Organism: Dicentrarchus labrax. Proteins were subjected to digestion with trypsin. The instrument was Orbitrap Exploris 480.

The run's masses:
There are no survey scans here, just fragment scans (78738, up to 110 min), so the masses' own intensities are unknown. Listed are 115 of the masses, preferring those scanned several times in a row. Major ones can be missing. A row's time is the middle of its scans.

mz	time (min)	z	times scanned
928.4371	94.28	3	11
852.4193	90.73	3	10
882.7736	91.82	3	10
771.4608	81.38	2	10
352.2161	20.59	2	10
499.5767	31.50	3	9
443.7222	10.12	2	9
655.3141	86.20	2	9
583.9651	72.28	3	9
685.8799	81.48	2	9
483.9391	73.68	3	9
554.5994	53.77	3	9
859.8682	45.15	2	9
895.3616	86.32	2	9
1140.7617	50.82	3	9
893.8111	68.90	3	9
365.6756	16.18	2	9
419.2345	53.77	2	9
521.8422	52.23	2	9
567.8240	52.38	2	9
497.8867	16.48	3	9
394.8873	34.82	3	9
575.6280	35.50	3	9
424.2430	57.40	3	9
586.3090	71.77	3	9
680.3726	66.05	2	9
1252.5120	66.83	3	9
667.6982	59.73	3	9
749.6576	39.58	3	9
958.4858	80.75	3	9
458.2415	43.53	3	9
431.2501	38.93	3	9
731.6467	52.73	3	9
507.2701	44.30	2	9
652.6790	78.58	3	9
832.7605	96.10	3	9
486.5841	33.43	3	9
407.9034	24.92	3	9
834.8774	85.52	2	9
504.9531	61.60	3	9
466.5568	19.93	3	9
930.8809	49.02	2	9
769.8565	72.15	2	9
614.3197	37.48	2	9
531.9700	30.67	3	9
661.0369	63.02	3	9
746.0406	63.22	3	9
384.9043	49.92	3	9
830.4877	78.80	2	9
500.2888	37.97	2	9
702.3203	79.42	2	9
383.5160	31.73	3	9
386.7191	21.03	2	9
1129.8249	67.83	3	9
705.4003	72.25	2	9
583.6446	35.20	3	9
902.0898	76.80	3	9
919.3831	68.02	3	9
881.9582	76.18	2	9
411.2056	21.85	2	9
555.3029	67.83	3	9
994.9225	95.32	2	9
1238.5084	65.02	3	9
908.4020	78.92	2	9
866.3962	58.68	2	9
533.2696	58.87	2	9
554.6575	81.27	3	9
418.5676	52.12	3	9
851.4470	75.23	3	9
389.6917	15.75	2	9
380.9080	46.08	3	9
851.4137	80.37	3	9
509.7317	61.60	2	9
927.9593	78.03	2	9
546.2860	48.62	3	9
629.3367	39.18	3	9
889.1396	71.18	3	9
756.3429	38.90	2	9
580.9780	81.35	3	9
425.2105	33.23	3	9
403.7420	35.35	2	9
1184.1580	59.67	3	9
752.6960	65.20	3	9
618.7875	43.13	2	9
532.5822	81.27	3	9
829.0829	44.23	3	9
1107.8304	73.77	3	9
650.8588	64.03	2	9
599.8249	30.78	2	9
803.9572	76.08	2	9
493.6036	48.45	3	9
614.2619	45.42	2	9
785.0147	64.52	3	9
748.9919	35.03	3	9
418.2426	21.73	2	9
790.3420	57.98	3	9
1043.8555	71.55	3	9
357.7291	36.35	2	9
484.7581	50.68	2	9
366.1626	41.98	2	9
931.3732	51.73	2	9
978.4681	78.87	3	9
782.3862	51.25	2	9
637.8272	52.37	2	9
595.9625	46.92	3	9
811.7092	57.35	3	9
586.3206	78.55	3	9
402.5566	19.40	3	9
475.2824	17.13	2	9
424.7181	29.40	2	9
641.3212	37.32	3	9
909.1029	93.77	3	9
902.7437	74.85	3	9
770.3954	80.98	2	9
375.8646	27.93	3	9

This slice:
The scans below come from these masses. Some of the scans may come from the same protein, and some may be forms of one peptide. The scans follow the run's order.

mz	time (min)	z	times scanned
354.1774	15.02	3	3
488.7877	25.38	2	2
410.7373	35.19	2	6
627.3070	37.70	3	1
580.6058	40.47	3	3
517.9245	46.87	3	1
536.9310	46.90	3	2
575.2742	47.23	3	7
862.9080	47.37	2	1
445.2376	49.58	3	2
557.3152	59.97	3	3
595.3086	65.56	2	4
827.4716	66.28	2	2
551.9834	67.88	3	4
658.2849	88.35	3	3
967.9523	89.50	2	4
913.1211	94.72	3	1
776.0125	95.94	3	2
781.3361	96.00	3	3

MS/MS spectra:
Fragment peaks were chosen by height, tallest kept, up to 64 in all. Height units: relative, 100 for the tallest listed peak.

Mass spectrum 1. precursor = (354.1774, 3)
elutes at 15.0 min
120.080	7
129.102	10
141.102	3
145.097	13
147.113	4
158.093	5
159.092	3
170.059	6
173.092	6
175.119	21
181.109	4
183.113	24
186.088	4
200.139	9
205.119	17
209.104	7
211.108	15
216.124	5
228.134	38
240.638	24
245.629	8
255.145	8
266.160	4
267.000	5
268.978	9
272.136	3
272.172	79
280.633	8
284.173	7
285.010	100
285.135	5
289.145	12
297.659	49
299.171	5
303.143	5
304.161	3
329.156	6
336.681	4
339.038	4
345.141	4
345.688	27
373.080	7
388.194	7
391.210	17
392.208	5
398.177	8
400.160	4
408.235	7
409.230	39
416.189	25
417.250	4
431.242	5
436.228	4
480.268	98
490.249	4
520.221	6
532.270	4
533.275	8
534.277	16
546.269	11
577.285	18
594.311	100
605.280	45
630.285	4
Assigned peaks: 147.113 is y1, 284.173 is y2, 431.242 is y3, 216.124 is y3²⁺, 546.269 is y4, 272.136 is b2, 329.156 is b3, 416.189 is b4, 630.285 is b6, 129.102 is y1-H2O, 266.160 is y2-H2O, 398.177 is b4-H2O, 388.194 is a4, 120.080 is F immonium
Sequences that fit:
* RDGSVDFHK (0.90)
From: Fibrinogen gamma chain (A0A8C4IIX8)

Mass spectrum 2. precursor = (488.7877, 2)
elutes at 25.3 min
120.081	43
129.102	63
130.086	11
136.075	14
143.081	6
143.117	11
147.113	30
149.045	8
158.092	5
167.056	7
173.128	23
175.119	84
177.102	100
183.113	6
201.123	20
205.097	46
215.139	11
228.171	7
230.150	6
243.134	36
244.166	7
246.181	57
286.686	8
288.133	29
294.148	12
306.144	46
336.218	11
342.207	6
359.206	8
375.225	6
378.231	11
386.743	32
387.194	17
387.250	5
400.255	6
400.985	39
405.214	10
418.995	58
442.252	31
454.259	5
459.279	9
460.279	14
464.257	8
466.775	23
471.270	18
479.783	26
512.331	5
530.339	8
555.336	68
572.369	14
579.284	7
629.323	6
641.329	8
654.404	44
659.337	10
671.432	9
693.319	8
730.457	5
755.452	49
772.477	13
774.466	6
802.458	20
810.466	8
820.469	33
Assigned peaks: 175.119 is y1, 459.279 is y3, 572.369 is y4, 286.686 is y4²⁺, 671.432 is y5, 336.218 is y5²⁺, 772.477 is y6, 386.743 is y6²⁺, 460.279 is y7²⁺, 205.097 is b2, 306.144 is b3, 405.214 is b4, 802.458 is b7, 158.092 is y1-NH3, 442.252 is y3-NH3, 555.336 is y4-NH3, 654.404 is y5-NH3, 755.452 is y6-NH3, 378.231 is y6-NH3²⁺, 288.133 is b3-H2O, 629.323 is b6-NH3, 177.102 is a2, 774.466 is a7, 479.783 is prec-H2O²⁺, 173.128 is int. TV-CO, 183.113 is int. TV-H2O, 201.123 is int. TV, 120.081 is F immonium
Sequences that fit:
* GFTVIQRR (0.99)
From: Fibrinogen gamma chain (A0A8C4IIX8)

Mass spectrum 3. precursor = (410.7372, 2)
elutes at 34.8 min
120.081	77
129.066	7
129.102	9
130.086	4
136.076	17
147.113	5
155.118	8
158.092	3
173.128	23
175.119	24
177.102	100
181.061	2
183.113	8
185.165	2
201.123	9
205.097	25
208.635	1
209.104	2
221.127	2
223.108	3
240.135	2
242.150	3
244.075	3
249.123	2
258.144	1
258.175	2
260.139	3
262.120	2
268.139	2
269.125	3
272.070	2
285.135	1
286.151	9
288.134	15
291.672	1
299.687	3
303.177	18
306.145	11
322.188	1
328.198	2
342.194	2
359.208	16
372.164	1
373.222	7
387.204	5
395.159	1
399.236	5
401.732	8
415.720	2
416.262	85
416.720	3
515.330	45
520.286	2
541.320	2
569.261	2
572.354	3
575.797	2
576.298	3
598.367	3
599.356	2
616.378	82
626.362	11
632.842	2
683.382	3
Against scan 2, this peptide measures about 156.10 Da lighter. Recurring here: that scan's b2, b3 and y1. Moved by the same mass: scan 2's y3 to 303.177 (y2 here), y4 to 416.262 (y3 here), y5 to 515.330 (y4 here), y6 to 616.378 (y5 here).
Assigned peaks: 175.119 is y1, 303.177 is y2, 416.262 is y3, 515.330 is y4, 616.378 is y5, 205.097 is b2, 306.145 is b3, 158.092 is y1-NH3, 286.151 is y2-NH3, 399.236 is y3-NH3, 598.367 is y5-H2O, 599.356 is y5-NH3, 299.687 is y5-H2O²⁺, 373.222 is y6-H2O²⁺, 288.134 is b3-H2O, 387.204 is b4-H2O, 177.102 is a2, 401.732 is prec-H2O²⁺, 173.128 is int. TV-CO, 183.113 is int. TV-H2O, 201.123 is int. TV, 221.127 is int. FT-CO, 242.150 is int. IQ, 249.123 is int. FT, 120.081 is F immonium
Sequences that fit:
* GFTVIQR (0.80)
From: Fibrinogen gamma chain (A0A8C4IIX8), if the peptide is right

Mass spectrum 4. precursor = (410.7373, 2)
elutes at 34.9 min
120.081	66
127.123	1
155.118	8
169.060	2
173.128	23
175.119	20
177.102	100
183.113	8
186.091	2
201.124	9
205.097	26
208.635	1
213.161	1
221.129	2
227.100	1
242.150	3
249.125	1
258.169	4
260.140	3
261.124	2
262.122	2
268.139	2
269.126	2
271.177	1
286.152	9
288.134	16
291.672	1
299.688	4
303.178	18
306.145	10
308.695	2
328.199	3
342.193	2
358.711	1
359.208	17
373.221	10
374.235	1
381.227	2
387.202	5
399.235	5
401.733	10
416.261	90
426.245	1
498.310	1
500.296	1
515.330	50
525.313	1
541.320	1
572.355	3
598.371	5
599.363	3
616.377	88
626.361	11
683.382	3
Compared with scan 2, this peptide measures about 156.10 Da lighter. Recurring here: that scan's b2, b3 and y1. Shifted by that mass, divided by the ion's charge: that scan's y3 to 303.178 (y2 here), y4 to 416.261 (y3 here), y5 to 515.330 (y4 here), y5²⁺ to 258.169 (y4²⁺ here), y6 to 616.377 (y5 here).
Assigned peaks: 175.119 is y1, 303.178 is y2, 416.261 is y3, 515.330 is y4, 258.169 is y4²⁺, 616.377 is y5, 308.695 is y5²⁺, 205.097 is b2, 306.145 is b3, 286.152 is y2-NH3, 399.235 is y3-NH3, 598.371 is y5-H2O, 299.688 is y5-H2O²⁺, 373.221 is y6-H2O²⁺, 288.134 is b3-H2O, 387.202 is b4-H2O, 177.102 is a2, 401.733 is prec-H2O²⁺, 173.128 is int. TV-CO, 183.113 is int. TV-H2O, 201.124 is int. TV, 213.161 is int. VI, 221.129 is int. FT-CO, 242.150 is int. IQ, 249.125 is int. FT, 120.081 is F immonium
Sequences that fit:
* GFTVIQR (0.75)
From: Fibrinogen gamma chain (A0A8C4IIX8), if the peptide is right

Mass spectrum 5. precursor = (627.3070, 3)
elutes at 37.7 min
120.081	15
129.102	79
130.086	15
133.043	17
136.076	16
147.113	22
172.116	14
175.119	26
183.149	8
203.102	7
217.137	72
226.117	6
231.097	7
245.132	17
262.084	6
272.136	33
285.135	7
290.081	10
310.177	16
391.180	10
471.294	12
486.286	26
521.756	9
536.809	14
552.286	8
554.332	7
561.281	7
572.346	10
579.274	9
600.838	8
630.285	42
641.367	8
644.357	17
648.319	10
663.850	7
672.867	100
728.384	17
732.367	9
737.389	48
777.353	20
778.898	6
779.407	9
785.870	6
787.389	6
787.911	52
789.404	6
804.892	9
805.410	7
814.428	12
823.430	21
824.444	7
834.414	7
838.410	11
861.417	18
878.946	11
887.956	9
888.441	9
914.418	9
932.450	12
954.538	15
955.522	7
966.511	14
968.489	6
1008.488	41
Compared with scan 1, this peptide measures about 819.39 Da heavier. Shared peaks include scan 1's b2, b6 and y1.
Assigned peaks: 147.113 is y1, 310.177 is y2, 838.410 is y6, 966.511 is y7, 552.286 is y8²⁺, 804.892 is y13²⁺, 272.136 is b2, 630.285 is b6, 777.353 is b7, 914.418 is b8, 521.756 is b9²⁺, 579.274 is b10²⁺, 785.870 is b13²⁺, 129.102 is y1-H2O, 130.086 is y1-NH3, 120.081 is F immonium, 136.076 is Y immonium
Sequences that fit:
* RDGSVDFHKDWVQYK (0.99)
From: Fibrinogen gamma chain (A0A8C4IIX8)

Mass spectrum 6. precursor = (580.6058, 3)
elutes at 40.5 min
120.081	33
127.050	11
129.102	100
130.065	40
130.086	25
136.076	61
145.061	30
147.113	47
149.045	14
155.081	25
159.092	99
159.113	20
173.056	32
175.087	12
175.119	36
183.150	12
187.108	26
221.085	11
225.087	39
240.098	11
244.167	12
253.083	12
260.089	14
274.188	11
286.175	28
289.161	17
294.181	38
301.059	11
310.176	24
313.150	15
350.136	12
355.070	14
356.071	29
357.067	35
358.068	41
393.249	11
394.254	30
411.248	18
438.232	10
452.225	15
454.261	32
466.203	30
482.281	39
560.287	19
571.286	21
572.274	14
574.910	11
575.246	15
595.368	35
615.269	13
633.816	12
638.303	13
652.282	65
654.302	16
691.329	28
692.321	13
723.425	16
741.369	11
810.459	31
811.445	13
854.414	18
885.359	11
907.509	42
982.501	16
Assigned peaks: 147.113 is y1, 310.176 is y2, 438.232 is y3, 854.414 is y6, 982.501 is y7, 560.287 is y8²⁺, 633.816 is y9²⁺, 691.329 is y10²⁺, 173.056 is b2, 260.089 is b3, 129.102 is y1-H2O, 130.086 is y1-NH3, 145.061 is a2, 120.081 is F immonium, 136.076 is Y immonium, 159.092 is W immonium
Sequences that fit:
* DGSVDFHKDW[Oxidation]VQYK (0.70)
From: Fibrinogen gamma chain (A0A8C4IIX8), if the peptide is right

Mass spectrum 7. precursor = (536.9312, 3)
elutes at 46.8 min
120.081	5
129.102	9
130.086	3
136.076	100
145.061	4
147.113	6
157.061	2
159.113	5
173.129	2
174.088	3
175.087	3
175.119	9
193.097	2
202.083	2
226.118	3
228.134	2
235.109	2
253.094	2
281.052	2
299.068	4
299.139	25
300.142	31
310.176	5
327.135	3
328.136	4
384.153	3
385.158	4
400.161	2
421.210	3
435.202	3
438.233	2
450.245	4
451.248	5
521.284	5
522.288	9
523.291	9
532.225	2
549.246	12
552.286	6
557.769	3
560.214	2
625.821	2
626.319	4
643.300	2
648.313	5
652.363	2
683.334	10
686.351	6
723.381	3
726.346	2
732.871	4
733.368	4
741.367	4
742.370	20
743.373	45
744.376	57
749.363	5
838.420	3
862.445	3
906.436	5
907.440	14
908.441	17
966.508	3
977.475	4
Against scan 5, this peptide measures about 271.13 Da lighter. Shared peaks include scan 5's y1, y2, y6, y7 and y8²⁺.
Assigned peaks: 147.113 is y1, 310.176 is y2, 438.233 is y3, 723.381 is y5, 838.420 is y6, 966.508 is y7, 552.286 is y8²⁺, 625.821 is y9²⁺, 683.334 is y10²⁺, 732.871 is y11²⁺, 145.061 is b2, 129.102 is y1-H2O, 130.086 is y1-NH3, 421.210 is y3-NH3, 226.118 is b3-H2O, 400.161 is int. DFH, 120.081 is F immonium, 136.076 is Y immonium, 626.319 is y9²⁺ iso1, 733.368 is y11²⁺ iso1
Sequences that fit:
* GSVDFHKDWVQYK (0.99)
From: Fibrinogen gamma chain (A0A8C4IIX8)

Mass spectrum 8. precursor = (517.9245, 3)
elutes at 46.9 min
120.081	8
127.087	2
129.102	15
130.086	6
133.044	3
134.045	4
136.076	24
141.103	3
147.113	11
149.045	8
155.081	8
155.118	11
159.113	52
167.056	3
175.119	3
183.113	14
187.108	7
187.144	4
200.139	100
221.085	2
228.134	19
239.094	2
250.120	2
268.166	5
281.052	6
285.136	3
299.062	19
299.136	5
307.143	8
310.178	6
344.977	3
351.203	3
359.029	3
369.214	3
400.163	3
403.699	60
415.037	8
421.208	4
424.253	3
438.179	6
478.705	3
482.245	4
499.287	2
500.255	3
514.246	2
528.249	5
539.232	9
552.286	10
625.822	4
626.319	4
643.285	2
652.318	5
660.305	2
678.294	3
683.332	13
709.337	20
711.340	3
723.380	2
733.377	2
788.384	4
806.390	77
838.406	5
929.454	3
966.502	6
Against scan 7, the neutral mass is about 57.02 Da lighter. Recurring here: scan 7's y1, y2, y5, y6, y7, y8²⁺, y9²⁺ and y10²⁺.
Assigned peaks: 147.113 is y1, 310.178 is y2, 723.380 is y5, 838.406 is y6, 966.502 is y7, 552.286 is y8²⁺, 625.822 is y9²⁺, 683.332 is y10²⁺, 187.108 is b2, 129.102 is y1-H2O, 130.086 is y1-NH3, 421.208 is y3-NH3, 159.113 is a2, 400.163 is int. DFH, 120.081 is F immonium, 136.076 is Y immonium, 626.319 is y9²⁺ iso1
Sequences that fit:
* SVDFHKDWVQYK (0.99)
From: Fibrinogen gamma chain (A0A8C4IIX8)

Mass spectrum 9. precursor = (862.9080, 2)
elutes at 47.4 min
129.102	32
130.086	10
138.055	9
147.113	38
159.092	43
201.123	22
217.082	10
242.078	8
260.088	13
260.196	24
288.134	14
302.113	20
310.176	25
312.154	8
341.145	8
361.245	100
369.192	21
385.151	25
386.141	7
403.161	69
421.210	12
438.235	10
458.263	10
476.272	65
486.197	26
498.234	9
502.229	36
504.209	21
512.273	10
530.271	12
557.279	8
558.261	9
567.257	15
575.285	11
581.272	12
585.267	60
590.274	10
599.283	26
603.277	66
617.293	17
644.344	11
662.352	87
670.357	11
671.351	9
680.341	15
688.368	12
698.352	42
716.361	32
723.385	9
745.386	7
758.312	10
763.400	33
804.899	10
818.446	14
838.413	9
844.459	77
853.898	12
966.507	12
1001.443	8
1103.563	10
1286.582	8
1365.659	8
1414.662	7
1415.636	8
Assigned peaks: 147.113 is y1, 310.176 is y2, 438.235 is y3, 723.385 is y5, 838.413 is y6, 966.507 is y7, 1103.563 is y8, 1365.659 is y10, 804.899 is y13²⁺, 260.088 is b3, 758.312 is b7, 1001.443 is b9, 1286.582 is b11, 129.102 is y1-H2O, 130.086 is y1-NH3, 421.210 is y3-NH3, 242.078 is b3-H2O, 341.145 is b4-H2O, 853.898 is prec-NH3²⁺, 159.092 is W immonium
Sequences that fit:
* DGSVDFHKDWVQYK isolated at M+1 (0.99)
From: Fibrinogen gamma chain (A0A8C4IIX8)

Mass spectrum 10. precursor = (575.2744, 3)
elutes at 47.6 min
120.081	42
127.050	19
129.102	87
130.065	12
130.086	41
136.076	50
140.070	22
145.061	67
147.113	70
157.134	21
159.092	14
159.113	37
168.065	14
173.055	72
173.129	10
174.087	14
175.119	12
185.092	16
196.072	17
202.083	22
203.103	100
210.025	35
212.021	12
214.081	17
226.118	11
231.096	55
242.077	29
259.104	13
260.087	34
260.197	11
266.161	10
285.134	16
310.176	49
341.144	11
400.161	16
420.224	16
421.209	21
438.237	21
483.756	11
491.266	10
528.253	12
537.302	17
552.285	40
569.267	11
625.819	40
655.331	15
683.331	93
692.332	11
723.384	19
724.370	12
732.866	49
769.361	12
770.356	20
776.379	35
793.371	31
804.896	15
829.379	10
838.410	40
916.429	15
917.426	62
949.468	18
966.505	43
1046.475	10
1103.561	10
Compared with scan 7, the neutral mass is about 115.03 Da heavier. Shared peaks include scan 7's y3, y5, y6, y7, y8²⁺, y9²⁺, y10²⁺ and y11²⁺. Shifted by that mass: scan 7's b2 to 260.087 (b3 here).
Assigned peaks: 147.113 is y1, 310.176 is y2, 438.237 is y3, 537.302 is y4, 723.384 is y5, 838.410 is y6, 966.505 is y7, 483.756 is y7²⁺, 1103.561 is y8, 552.285 is y8²⁺, 625.819 is y9²⁺, 683.331 is y10²⁺, 732.866 is y11²⁺, 776.379 is y12²⁺, 804.896 is y13²⁺, 173.055 is b2, 260.087 is b3, 129.102 is y1-H2O, 130.086 is y1-NH3, 420.224 is y3-H2O, 421.209 is y3-NH3, 242.077 is b3-H2O, 341.144 is b4-H2O, 145.061 is a2, 569.267 is prec-H2O³⁺, 266.161 is int. HK, 285.134 is int. FH, 400.161 is int. DFH, 528.253 is int. DFHK, 120.081 is F immonium, 136.076 is Y immonium, 159.092 is W immonium
Sequences that fit:
* DGSVDFHKDWVQYK (0.99)
From: Fibrinogen gamma chain (A0A8C4IIX8)

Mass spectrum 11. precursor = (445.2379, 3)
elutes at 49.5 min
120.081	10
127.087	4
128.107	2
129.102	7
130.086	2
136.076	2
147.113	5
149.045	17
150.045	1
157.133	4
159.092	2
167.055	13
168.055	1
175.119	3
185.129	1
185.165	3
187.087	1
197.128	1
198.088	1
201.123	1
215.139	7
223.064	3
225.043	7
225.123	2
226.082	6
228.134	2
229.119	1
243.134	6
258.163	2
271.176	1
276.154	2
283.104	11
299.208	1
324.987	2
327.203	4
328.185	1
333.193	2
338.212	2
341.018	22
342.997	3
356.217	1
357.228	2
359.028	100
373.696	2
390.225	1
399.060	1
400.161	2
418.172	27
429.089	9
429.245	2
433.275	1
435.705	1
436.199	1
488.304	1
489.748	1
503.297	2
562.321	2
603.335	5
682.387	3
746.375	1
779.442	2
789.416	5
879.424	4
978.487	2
Assigned peaks: 147.113 is y1, 433.275 is y4, 562.321 is y5, 879.424 is y7, 978.487 is y8, 489.748 is y8²⁺, 243.134 is b2, 356.217 is b3, 129.102 is y1-H2O, 130.086 is y1-NH3, 746.375 is y6-H2O, 373.696 is y6-H2O²⁺, 225.123 is b2-H2O, 338.212 is b3-H2O, 215.139 is a2, 159.092 is W immonium
Sequences that fit:
* IELVDW[Oxidation]EGTKK (0.40)
From: Fibrinogen gamma chain (A0A8C4IIX8), if the peptide is right

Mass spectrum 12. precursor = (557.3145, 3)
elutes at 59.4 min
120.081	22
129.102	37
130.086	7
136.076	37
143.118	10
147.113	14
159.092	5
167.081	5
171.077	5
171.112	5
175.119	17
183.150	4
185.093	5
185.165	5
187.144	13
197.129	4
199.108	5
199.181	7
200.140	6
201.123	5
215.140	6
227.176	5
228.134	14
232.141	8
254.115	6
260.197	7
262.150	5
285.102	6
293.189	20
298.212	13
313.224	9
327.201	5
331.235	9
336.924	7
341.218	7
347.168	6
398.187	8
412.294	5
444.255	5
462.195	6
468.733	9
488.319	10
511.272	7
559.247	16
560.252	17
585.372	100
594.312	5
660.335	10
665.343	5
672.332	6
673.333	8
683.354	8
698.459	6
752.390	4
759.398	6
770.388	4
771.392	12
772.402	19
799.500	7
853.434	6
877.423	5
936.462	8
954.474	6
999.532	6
Assigned peaks: 175.119 is y1, 488.319 is y4, 585.372 is y5, 293.189 is y5²⁺, 698.459 is y6, 799.500 is y7, 285.102 is b2, 398.187 is b3, 511.272 is b4, 683.354 is b6, 770.388 is b7, 341.218 is y6-NH3²⁺, 594.312 is b5-H2O, 665.343 is b6-H2O, 954.474 is b9-H2O
Sequences that fit:
* M[Oxidation]HLLTASTTIPTVLR (0.99)
From: Fibrinogen gamma chain (A0A8C4IIX8)

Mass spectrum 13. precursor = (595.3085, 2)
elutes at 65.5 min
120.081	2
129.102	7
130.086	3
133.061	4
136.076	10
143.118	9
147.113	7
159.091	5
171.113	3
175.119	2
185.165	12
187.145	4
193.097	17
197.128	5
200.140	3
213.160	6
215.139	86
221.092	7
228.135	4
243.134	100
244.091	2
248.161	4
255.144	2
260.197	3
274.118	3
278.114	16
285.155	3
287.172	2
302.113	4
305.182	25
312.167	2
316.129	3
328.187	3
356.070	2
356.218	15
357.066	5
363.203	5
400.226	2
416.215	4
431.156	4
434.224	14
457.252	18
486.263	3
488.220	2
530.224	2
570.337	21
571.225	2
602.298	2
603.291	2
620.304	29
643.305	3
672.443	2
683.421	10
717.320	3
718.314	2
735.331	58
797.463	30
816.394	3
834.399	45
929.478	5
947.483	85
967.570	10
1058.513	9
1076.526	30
Assigned peaks: 147.113 is y1, 248.161 is y2, 305.182 is y3, 434.224 is y4, 620.304 is y5, 735.331 is y6, 834.399 is y7, 947.483 is y8, 1076.526 is y9, 243.134 is b2, 356.218 is b3, 129.102 is y1-H2O, 130.086 is y1-NH3, 287.172 is y3-H2O, 416.215 is y4-H2O, 602.298 is y5-H2O, 717.320 is y6-H2O, 816.394 is y7-H2O, 929.478 is y8-H2O, 1058.513 is y9-H2O, 215.139 is a2, 185.165 is int. LV-CO, 213.160 is int. LV, 274.118 is int. DW-CO, 302.113 is int. DW, 316.129 is int. WE, 328.187 is int. LVD, 431.156 is int. DWE, 530.224 is int. VDWE, 159.091 is W immonium
Sequences that fit:
* IELVDWEGTK (0.99)
From: Fibrinogen gamma chain (A0A8C4IIX8)

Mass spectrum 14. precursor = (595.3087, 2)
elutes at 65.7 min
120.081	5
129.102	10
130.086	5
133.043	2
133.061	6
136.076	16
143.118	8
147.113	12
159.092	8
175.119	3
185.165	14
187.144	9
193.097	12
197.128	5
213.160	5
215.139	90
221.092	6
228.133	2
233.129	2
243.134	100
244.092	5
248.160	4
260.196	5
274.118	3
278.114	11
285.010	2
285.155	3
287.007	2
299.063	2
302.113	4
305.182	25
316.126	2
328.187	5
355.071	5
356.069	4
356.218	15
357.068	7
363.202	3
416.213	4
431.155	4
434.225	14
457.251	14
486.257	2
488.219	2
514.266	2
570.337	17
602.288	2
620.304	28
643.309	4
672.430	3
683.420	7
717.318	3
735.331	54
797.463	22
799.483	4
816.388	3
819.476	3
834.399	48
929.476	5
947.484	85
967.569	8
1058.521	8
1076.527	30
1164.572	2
Same precursor as scan 13 and at about the same time. The peaks in common include scan 13's y2, y3, y4, y5, y6, y7, y8 and y9.
Assigned peaks: 147.113 is y1, 248.160 is y2, 305.182 is y3, 434.225 is y4, 620.304 is y5, 735.331 is y6, 834.399 is y7, 947.484 is y8, 1076.527 is y9, 243.134 is b2, 356.218 is b3, 129.102 is y1-H2O, 130.086 is y1-NH3, 416.213 is y4-H2O, 602.288 is y5-H2O, 717.318 is y6-H2O, 816.388 is y7-H2O, 929.476 is y8-H2O, 1058.521 is y9-H2O, 215.139 is a2, 185.165 is int. LV-CO, 213.160 is int. LV, 274.118 is int. DW-CO, 302.113 is int. DW, 328.187 is int. LVD, 431.155 is int. DWE, 514.266 is int. LVDW, 159.092 is W immonium
Sequences that fit:
* IELVDWEGTK (0.99)
From: Fibrinogen gamma chain (A0A8C4IIX8)

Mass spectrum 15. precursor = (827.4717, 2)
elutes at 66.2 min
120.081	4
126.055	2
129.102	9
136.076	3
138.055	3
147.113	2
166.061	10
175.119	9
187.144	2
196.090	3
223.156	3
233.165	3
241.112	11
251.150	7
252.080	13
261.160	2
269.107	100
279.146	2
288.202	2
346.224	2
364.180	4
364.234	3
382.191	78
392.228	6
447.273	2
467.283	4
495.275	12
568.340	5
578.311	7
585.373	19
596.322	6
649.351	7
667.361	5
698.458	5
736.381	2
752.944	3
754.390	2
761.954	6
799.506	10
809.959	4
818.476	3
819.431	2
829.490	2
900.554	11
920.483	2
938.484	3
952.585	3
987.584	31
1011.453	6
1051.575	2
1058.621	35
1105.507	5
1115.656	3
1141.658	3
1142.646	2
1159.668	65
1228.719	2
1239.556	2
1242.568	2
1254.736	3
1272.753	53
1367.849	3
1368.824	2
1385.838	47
Against scan 12, this peptide measures about 15.99 Da lighter. Recurring here: scan 12's y1, y5, y6 and y7. Moved by the same mass: scan 12's b2 to 269.107, b3 to 382.191, b4 to 495.275, b6 to 667.361, b7 to 754.390.
Assigned peaks: 175.119 is y1, 288.202 is y2, 585.373 is y5, 698.458 is y6, 799.506 is y7, 900.554 is y8, 987.584 is y9, 1058.621 is y10, 1159.668 is y11, 1272.753 is y12, 1385.838 is y13, 761.954 is y14²⁺, 269.107 is b2, 382.191 is b3, 495.275 is b4, 596.322 is b5, 667.361 is b6, 754.390 is b7, 568.340 is y5-NH3, 1141.658 is y11-H2O, 1142.646 is y11-NH3, 1254.736 is y12-H2O, 752.944 is y14-H2O²⁺, 364.180 is b3-H2O, 578.311 is b5-H2O, 649.351 is b6-H2O, 736.381 is b7-H2O, 938.484 is b9-H2O, 241.112 is a2, 467.283 is a4, 223.156 is int. HL-CO, 251.150 is int. HL, 364.234 is int. HLL
Sequences that fit:
* MHLLTASTTIPTVLR (0.99)
From: Fibrinogen gamma chain (A0A8C4IIX8)

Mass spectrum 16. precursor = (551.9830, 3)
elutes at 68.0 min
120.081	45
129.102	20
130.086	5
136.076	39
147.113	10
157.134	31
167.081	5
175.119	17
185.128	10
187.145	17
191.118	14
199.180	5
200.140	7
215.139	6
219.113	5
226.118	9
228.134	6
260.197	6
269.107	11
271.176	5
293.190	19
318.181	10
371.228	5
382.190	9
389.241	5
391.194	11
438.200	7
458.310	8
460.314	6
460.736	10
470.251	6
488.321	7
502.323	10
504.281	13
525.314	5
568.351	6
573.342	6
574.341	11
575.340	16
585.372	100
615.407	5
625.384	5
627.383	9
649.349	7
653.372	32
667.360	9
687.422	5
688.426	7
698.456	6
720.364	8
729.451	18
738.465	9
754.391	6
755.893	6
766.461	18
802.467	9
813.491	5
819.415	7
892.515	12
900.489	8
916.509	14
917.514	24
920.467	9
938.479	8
The same neutral mass as scan 15, at another charge, but 2 min later. The peaks in common include scan 15's b2, b3, b6, b7, y1, y5 and y6.
Assigned peaks: 175.119 is y1, 488.321 is y4, 585.372 is y5, 293.190 is y5²⁺, 698.456 is y6, 269.107 is b2, 382.190 is b3, 667.360 is b6, 754.391 is b7, 271.176 is y2-NH3, 568.351 is y5-NH3, 649.349 is b6-H2O, 938.479 is b9-H2O
Sequences that fit:
* MHLLTASTTIPTVLR (0.99)
From: Fibrinogen gamma chain (A0A8C4IIX8)

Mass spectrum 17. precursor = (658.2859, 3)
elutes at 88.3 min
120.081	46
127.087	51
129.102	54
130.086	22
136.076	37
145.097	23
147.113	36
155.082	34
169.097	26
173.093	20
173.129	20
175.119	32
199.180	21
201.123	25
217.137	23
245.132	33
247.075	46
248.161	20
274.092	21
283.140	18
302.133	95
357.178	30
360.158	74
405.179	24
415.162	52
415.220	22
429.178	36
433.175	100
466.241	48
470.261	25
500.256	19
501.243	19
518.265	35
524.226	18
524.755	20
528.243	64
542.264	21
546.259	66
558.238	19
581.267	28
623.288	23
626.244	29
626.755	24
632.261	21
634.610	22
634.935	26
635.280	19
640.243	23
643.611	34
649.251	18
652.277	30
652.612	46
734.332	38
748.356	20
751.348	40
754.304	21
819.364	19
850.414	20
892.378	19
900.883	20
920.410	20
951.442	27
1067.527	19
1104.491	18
Assigned peaks: 175.119 is y1, 466.241 is y4, 581.267 is y5, 900.883 is y14²⁺, 634.610 is y15³⁺, 173.093 is b2, 302.133 is b3, 892.378 is y14-NH3²⁺, 155.082 is b2-H2O, 145.097 is a2, 652.277 is prec-H2O³⁺, 652.612 is prec-NH3³⁺, 405.179 is int. EQF, 518.265 is int. EQFL, 120.081 is F immonium, 136.076 is Y immonium
Sequences that fit:
* ATEQFLVYC[Carbamidomethyl]EIDSFGR and a calcium ion in place of two protons (+37.947 Da), position not fixed by the fragments (0.35)
From: Fibrinogen gamma chain (A0A8C4IIX8), if the peptide is right

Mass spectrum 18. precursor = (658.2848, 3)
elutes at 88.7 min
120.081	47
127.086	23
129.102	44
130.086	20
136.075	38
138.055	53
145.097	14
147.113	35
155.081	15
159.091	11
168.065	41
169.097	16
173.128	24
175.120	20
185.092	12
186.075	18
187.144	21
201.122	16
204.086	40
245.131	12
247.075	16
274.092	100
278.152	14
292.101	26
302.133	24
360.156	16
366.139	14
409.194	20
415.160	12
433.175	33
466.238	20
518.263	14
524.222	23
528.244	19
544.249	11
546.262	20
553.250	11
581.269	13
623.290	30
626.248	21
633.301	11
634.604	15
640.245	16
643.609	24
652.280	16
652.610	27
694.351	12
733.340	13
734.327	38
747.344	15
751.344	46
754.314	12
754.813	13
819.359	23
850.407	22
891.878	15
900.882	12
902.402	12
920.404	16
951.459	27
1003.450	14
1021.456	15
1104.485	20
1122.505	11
Assigned peaks: 175.120 is y1, 466.238 is y4, 581.269 is y5, 694.351 is y6, 900.882 is y14²⁺, 634.604 is y15³⁺, 302.133 is b3, 891.878 is y14-H2O²⁺, 155.081 is b2-H2O, 145.097 is a2, 652.280 is prec-H2O³⁺, 652.610 is prec-NH3³⁺, 120.081 is F immonium, 136.075 is Y immonium
Sequences that fit:
* ATEQFLVYC[Carbamidomethyl]EIDSFGR and a calcium ion in place of two protons (+37.947 Da), position not fixed by the fragments (0.40)
From: Fibrinogen gamma chain (A0A8C4IIX8), if the peptide is right

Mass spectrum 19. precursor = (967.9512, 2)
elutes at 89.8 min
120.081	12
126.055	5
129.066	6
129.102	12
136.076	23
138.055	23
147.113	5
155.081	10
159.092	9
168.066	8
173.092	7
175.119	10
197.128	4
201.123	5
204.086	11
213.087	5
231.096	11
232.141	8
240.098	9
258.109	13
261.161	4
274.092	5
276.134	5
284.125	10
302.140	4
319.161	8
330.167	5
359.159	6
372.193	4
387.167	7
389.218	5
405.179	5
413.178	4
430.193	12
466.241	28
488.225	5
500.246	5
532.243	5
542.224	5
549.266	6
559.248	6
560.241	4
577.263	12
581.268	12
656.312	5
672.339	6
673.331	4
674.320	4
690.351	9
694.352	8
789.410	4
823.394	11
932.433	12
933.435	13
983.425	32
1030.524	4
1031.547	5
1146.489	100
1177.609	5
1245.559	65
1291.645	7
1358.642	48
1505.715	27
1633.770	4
Assigned peaks: 175.119 is y1, 232.141 is y2, 466.241 is y4, 581.268 is y5, 694.352 is y6, 823.394 is y7, 983.425 is y8, 1146.489 is y9, 1245.559 is y10, 1358.642 is y11, 1505.715 is y12, 1633.770 is y13, 932.433 is y15²⁺, 173.092 is b2, 430.193 is b4, 577.263 is b5, 690.351 is b6, 789.410 is b7, 155.081 is b2-H2O, 284.125 is b3-H2O, 559.248 is b5-H2O, 560.241 is b5-NH3, 672.339 is b6-H2O, 549.266 is a5, 213.087 is int. TE-H2O, 231.096 is int. TE, 240.098 is int. EQ-H2O, 258.109 is int. EQ, 261.161 is int. FL, 276.134 is int. QF, 359.159 is int. TEQ, 387.167 is int. EQF-H2O, 389.218 is int. QFL, 405.179 is int. EQF, 120.081 is F immonium, 136.076 is Y immonium
Sequences that fit:
* ATEQFLVYC[Carbamidomethyl]EIDSFGR (0.99)
From: Fibrinogen gamma chain (A0A8C4IIX8)

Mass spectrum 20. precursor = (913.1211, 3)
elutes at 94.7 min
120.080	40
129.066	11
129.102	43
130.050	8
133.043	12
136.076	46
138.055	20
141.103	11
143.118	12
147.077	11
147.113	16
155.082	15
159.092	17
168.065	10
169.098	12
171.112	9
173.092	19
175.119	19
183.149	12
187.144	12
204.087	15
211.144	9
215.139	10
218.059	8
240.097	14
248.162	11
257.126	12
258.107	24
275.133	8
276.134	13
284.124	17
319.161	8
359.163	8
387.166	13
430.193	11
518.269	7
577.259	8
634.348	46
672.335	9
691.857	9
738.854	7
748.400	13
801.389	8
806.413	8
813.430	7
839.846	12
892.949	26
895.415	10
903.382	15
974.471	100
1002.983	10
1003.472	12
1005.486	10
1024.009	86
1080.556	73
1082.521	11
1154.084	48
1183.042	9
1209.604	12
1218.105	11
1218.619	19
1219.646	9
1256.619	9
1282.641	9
Assigned peaks: 175.119 is y1, 634.348 is y11²⁺, 691.857 is y12²⁺, 748.400 is y13²⁺, 892.949 is y15²⁺, 974.471 is y16²⁺, 1024.009 is y17²⁺, 1080.556 is y18²⁺, 1154.084 is y19²⁺, 1218.105 is y20²⁺, 1282.641 is y21²⁺, 173.092 is b2, 430.193 is b4, 577.259 is b5, 1209.604 is y20-NH3²⁺, 155.082 is b2-H2O, 284.124 is b3-H2O, 672.335 is b6-H2O, 240.097 is int. EQ-H2O, 258.107 is int. EQ, 276.134 is int. QF, 120.080 is F immonium, 133.043 is C(cam) immonium, 136.076 is Y immonium
Sequences that fit:
* ATEQFLVYC[Carbamidomethyl]EIDSFGRGFTVIQR isolated at M+1 (0.99)
From: Fibrinogen gamma chain (A0A8C4IIX8)

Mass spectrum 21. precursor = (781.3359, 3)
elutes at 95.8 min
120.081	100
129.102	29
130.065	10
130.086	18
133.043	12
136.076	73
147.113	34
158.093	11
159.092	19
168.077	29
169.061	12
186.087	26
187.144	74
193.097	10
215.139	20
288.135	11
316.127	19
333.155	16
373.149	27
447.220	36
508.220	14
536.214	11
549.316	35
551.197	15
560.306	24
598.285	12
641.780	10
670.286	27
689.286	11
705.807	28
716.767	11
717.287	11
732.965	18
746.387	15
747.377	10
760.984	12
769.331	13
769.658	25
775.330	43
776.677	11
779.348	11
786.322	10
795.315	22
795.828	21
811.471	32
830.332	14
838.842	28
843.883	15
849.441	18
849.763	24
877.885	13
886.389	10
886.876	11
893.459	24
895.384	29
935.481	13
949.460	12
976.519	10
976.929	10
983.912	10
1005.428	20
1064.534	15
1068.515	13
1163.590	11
Assigned peaks: 147.113 is y1, 447.220 is y4, 560.306 is y5, 746.387 is y6, 893.459 is y7, 689.286 is y11²⁺, 838.842 is y14²⁺, 895.384 is y15²⁺, 1005.428 is y17²⁺, 186.087 is b2, 333.155 is b3, 129.102 is y1-H2O, 130.086 is y1-NH3, 786.322 is y13-H2O²⁺, 830.332 is y14-NH3²⁺, 886.876 is y15-NH3²⁺, 168.077 is b2-H2O, 169.061 is b2-NH3, 316.127 is b3-NH3, 373.149 is b4-NH3, 536.214 is b5-NH3, 158.093 is a2, 775.330 is prec-H2O³⁺, 120.081 is F immonium, 136.076 is Y immonium, 159.092 is W immonium
Sequences that fit:
* QGFGYLSPDDTTEFWLGNEK + a calcium ion in place of two protons (+37.947 Da) (site open) (0.90)
From: Fibrinogen gamma chain (A0A8C4IIX8)

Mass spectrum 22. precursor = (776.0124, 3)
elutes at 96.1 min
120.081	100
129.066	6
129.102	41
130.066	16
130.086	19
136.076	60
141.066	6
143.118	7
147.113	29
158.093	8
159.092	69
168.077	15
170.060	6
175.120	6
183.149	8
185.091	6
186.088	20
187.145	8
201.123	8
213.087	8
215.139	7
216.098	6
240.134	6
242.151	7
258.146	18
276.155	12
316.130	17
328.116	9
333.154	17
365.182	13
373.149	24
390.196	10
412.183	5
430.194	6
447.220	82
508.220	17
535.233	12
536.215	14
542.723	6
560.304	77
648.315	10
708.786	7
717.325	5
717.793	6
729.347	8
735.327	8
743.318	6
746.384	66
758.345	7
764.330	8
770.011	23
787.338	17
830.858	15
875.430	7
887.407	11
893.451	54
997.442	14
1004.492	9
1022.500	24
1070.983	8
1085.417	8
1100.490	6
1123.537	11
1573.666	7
Compared with scan 21, this peptide measures about 15.97 Da lighter. Recurring here: that scan's b2, b3, y1, y4, y5, y6 and y7. Moved by the same mass, divided by the ion's charge: scan 21's y14²⁺ to 830.858, y15²⁺ to 887.407, y17²⁺ to 997.442.
Assigned peaks: 147.113 is y1, 276.155 is y2, 390.196 is y3, 447.220 is y4, 560.304 is y5, 746.384 is y6, 893.451 is y7, 1022.500 is y8, 1123.537 is y9, 1573.666 is y13, 787.338 is y13²⁺, 830.858 is y14²⁺, 887.407 is y15²⁺, 997.442 is y17²⁺, 1070.983 is y18²⁺, 186.088 is b2, 333.154 is b3, 129.102 is y1-H2O, 130.086 is y1-NH3, 258.146 is y2-H2O, 130.066 is y2-NH3²⁺, 430.194 is y4-NH3, 729.347 is y6-NH3, 365.182 is y6-NH3²⁺, 875.430 is y7-H2O, 1004.492 is y8-H2O, 168.077 is b2-H2O, 316.130 is b3-NH3, 373.149 is b4-NH3, 535.233 is b5-H2O, 536.215 is b5-NH3, 648.315 is b6-H2O, 1085.417 is b10-NH3, 158.093 is a2, 770.011 is prec-H2O³⁺, 185.091 is int. SP, 201.123 is int. LS, 120.081 is F immonium, 136.076 is Y immonium, 159.092 is W immonium
Sequences that fit:
* QGFGYLSPDDTTEFWLGNEK and a sodium ion in place of a proton (+21.982 Da), position not fixed by the fragments (0.90)
From: Fibrinogen gamma chain (A0A8C4IIX8)

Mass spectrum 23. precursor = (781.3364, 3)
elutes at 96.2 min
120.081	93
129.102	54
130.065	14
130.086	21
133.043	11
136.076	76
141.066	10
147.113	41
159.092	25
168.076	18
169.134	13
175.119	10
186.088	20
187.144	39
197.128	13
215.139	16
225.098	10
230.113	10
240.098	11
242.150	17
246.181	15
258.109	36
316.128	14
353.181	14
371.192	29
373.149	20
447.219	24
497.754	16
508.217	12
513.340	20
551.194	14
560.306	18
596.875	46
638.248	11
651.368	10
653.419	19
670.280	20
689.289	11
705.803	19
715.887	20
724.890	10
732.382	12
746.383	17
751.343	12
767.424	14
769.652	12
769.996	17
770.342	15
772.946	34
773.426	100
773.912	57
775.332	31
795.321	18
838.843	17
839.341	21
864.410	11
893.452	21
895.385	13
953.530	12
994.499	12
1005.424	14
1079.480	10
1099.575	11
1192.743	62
The same precursor as scan 21 and at about the same time. The peaks in common include scan 21's y4, y5, y6, y7, y11²⁺, y14²⁺, y15²⁺ and y17²⁺.
Assigned peaks: 147.113 is y1, 447.219 is y4, 560.306 is y5, 746.383 is y6, 893.452 is y7, 689.289 is y11²⁺, 795.321 is y13²⁺, 838.843 is y14²⁺, 895.385 is y15²⁺, 1005.424 is y17²⁺, 186.088 is b2, 129.102 is y1-H2O, 130.086 is y1-NH3, 168.076 is b2-H2O, 316.128 is b3-NH3, 373.149 is b4-NH3, 775.332 is prec-H2O³⁺, 120.081 is F immonium, 136.076 is Y immonium, 159.092 is W immonium, 839.341 is y14²⁺ iso1
Sequences that fit:
* QGFGYLSPDDTTEFWLGNEK with a calcium ion in place of two protons (+37.947 Da) (unlocalised) (0.90)
From: Fibrinogen gamma chain (A0A8C4IIX8)

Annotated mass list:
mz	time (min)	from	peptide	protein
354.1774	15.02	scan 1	RDGSVDFHK	Fibrinogen gamma chain (A0A8C4IIX8)
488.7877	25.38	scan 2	GFTVIQRR	Fibrinogen gamma chain (A0A8C4IIX8)
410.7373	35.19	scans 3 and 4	GFTVIQR (uncertain)	Fibrinogen gamma chain (A0A8C4IIX8), if the peptide is right
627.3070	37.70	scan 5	RDGSVDFHKDWVQYK	Fibrinogen gamma chain (A0A8C4IIX8)
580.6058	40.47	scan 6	DGSVDFHKDW[Oxidation]VQYK (uncertain)	Fibrinogen gamma chain (A0A8C4IIX8), if the peptide is right
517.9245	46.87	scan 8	SVDFHKDWVQYK	Fibrinogen gamma chain (A0A8C4IIX8)
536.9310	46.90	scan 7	GSVDFHKDWVQYK	Fibrinogen gamma chain (A0A8C4IIX8)
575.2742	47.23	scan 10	DGSVDFHKDWVQYK	Fibrinogen gamma chain (A0A8C4IIX8)
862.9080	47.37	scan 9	DGSVDFHKDWVQYK isolated at M+1	Fibrinogen gamma chain (A0A8C4IIX8)
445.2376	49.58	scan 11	IELVDW[Oxidation]EGTKK (only a guess)	Fibrinogen gamma chain (A0A8C4IIX8), if the peptide is right
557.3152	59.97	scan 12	M[Oxidation]HLLTASTTIPTVLR	Fibrinogen gamma chain (A0A8C4IIX8)
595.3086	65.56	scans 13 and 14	IELVDWEGTK	Fibrinogen gamma chain (A0A8C4IIX8)
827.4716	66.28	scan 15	MHLLTASTTIPTVLR	Fibrinogen gamma chain (A0A8C4IIX8)
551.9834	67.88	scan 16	MHLLTASTTIPTVLR	Fibrinogen gamma chain (A0A8C4IIX8)
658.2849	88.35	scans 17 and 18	ATEQFLVYC[Carbamidomethyl]EIDSFGR + a calcium ion in place of two protons (+37.947 Da) (site open) (only a guess)	Fibrinogen gamma chain (A0A8C4IIX8), if the peptide is right
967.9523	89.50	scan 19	ATEQFLVYC[Carbamidomethyl]EIDSFGR	Fibrinogen gamma chain (A0A8C4IIX8)
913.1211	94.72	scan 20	ATEQFLVYC[Carbamidomethyl]EIDSFGRGFTVIQR isolated at M+1	Fibrinogen gamma chain (A0A8C4IIX8)
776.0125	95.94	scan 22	QGFGYLSPDDTTEFWLGNEK + a sodium ion in place of a proton (+21.982 Da) (site open)	Fibrinogen gamma chain (A0A8C4IIX8)
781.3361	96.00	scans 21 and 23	QGFGYLSPDDTTEFWLGNEK and a calcium ion in place of two protons (+37.947 Da), position not fixed by the fragments	Fibrinogen gamma chain (A0A8C4IIX8)

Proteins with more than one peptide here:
- Scans 1, 2, 5, 7, 8, 9, 10, 12, 13, 14, 15, 16, 19, 20, 21, 22 and 23: 11 peptides of Fibrinogen gamma chain (A0A8C4IIX8). These scans cover residues 194-277 of its 431 residues. Scans 3, 4, 6, 11, 17 and 18 may belong here too.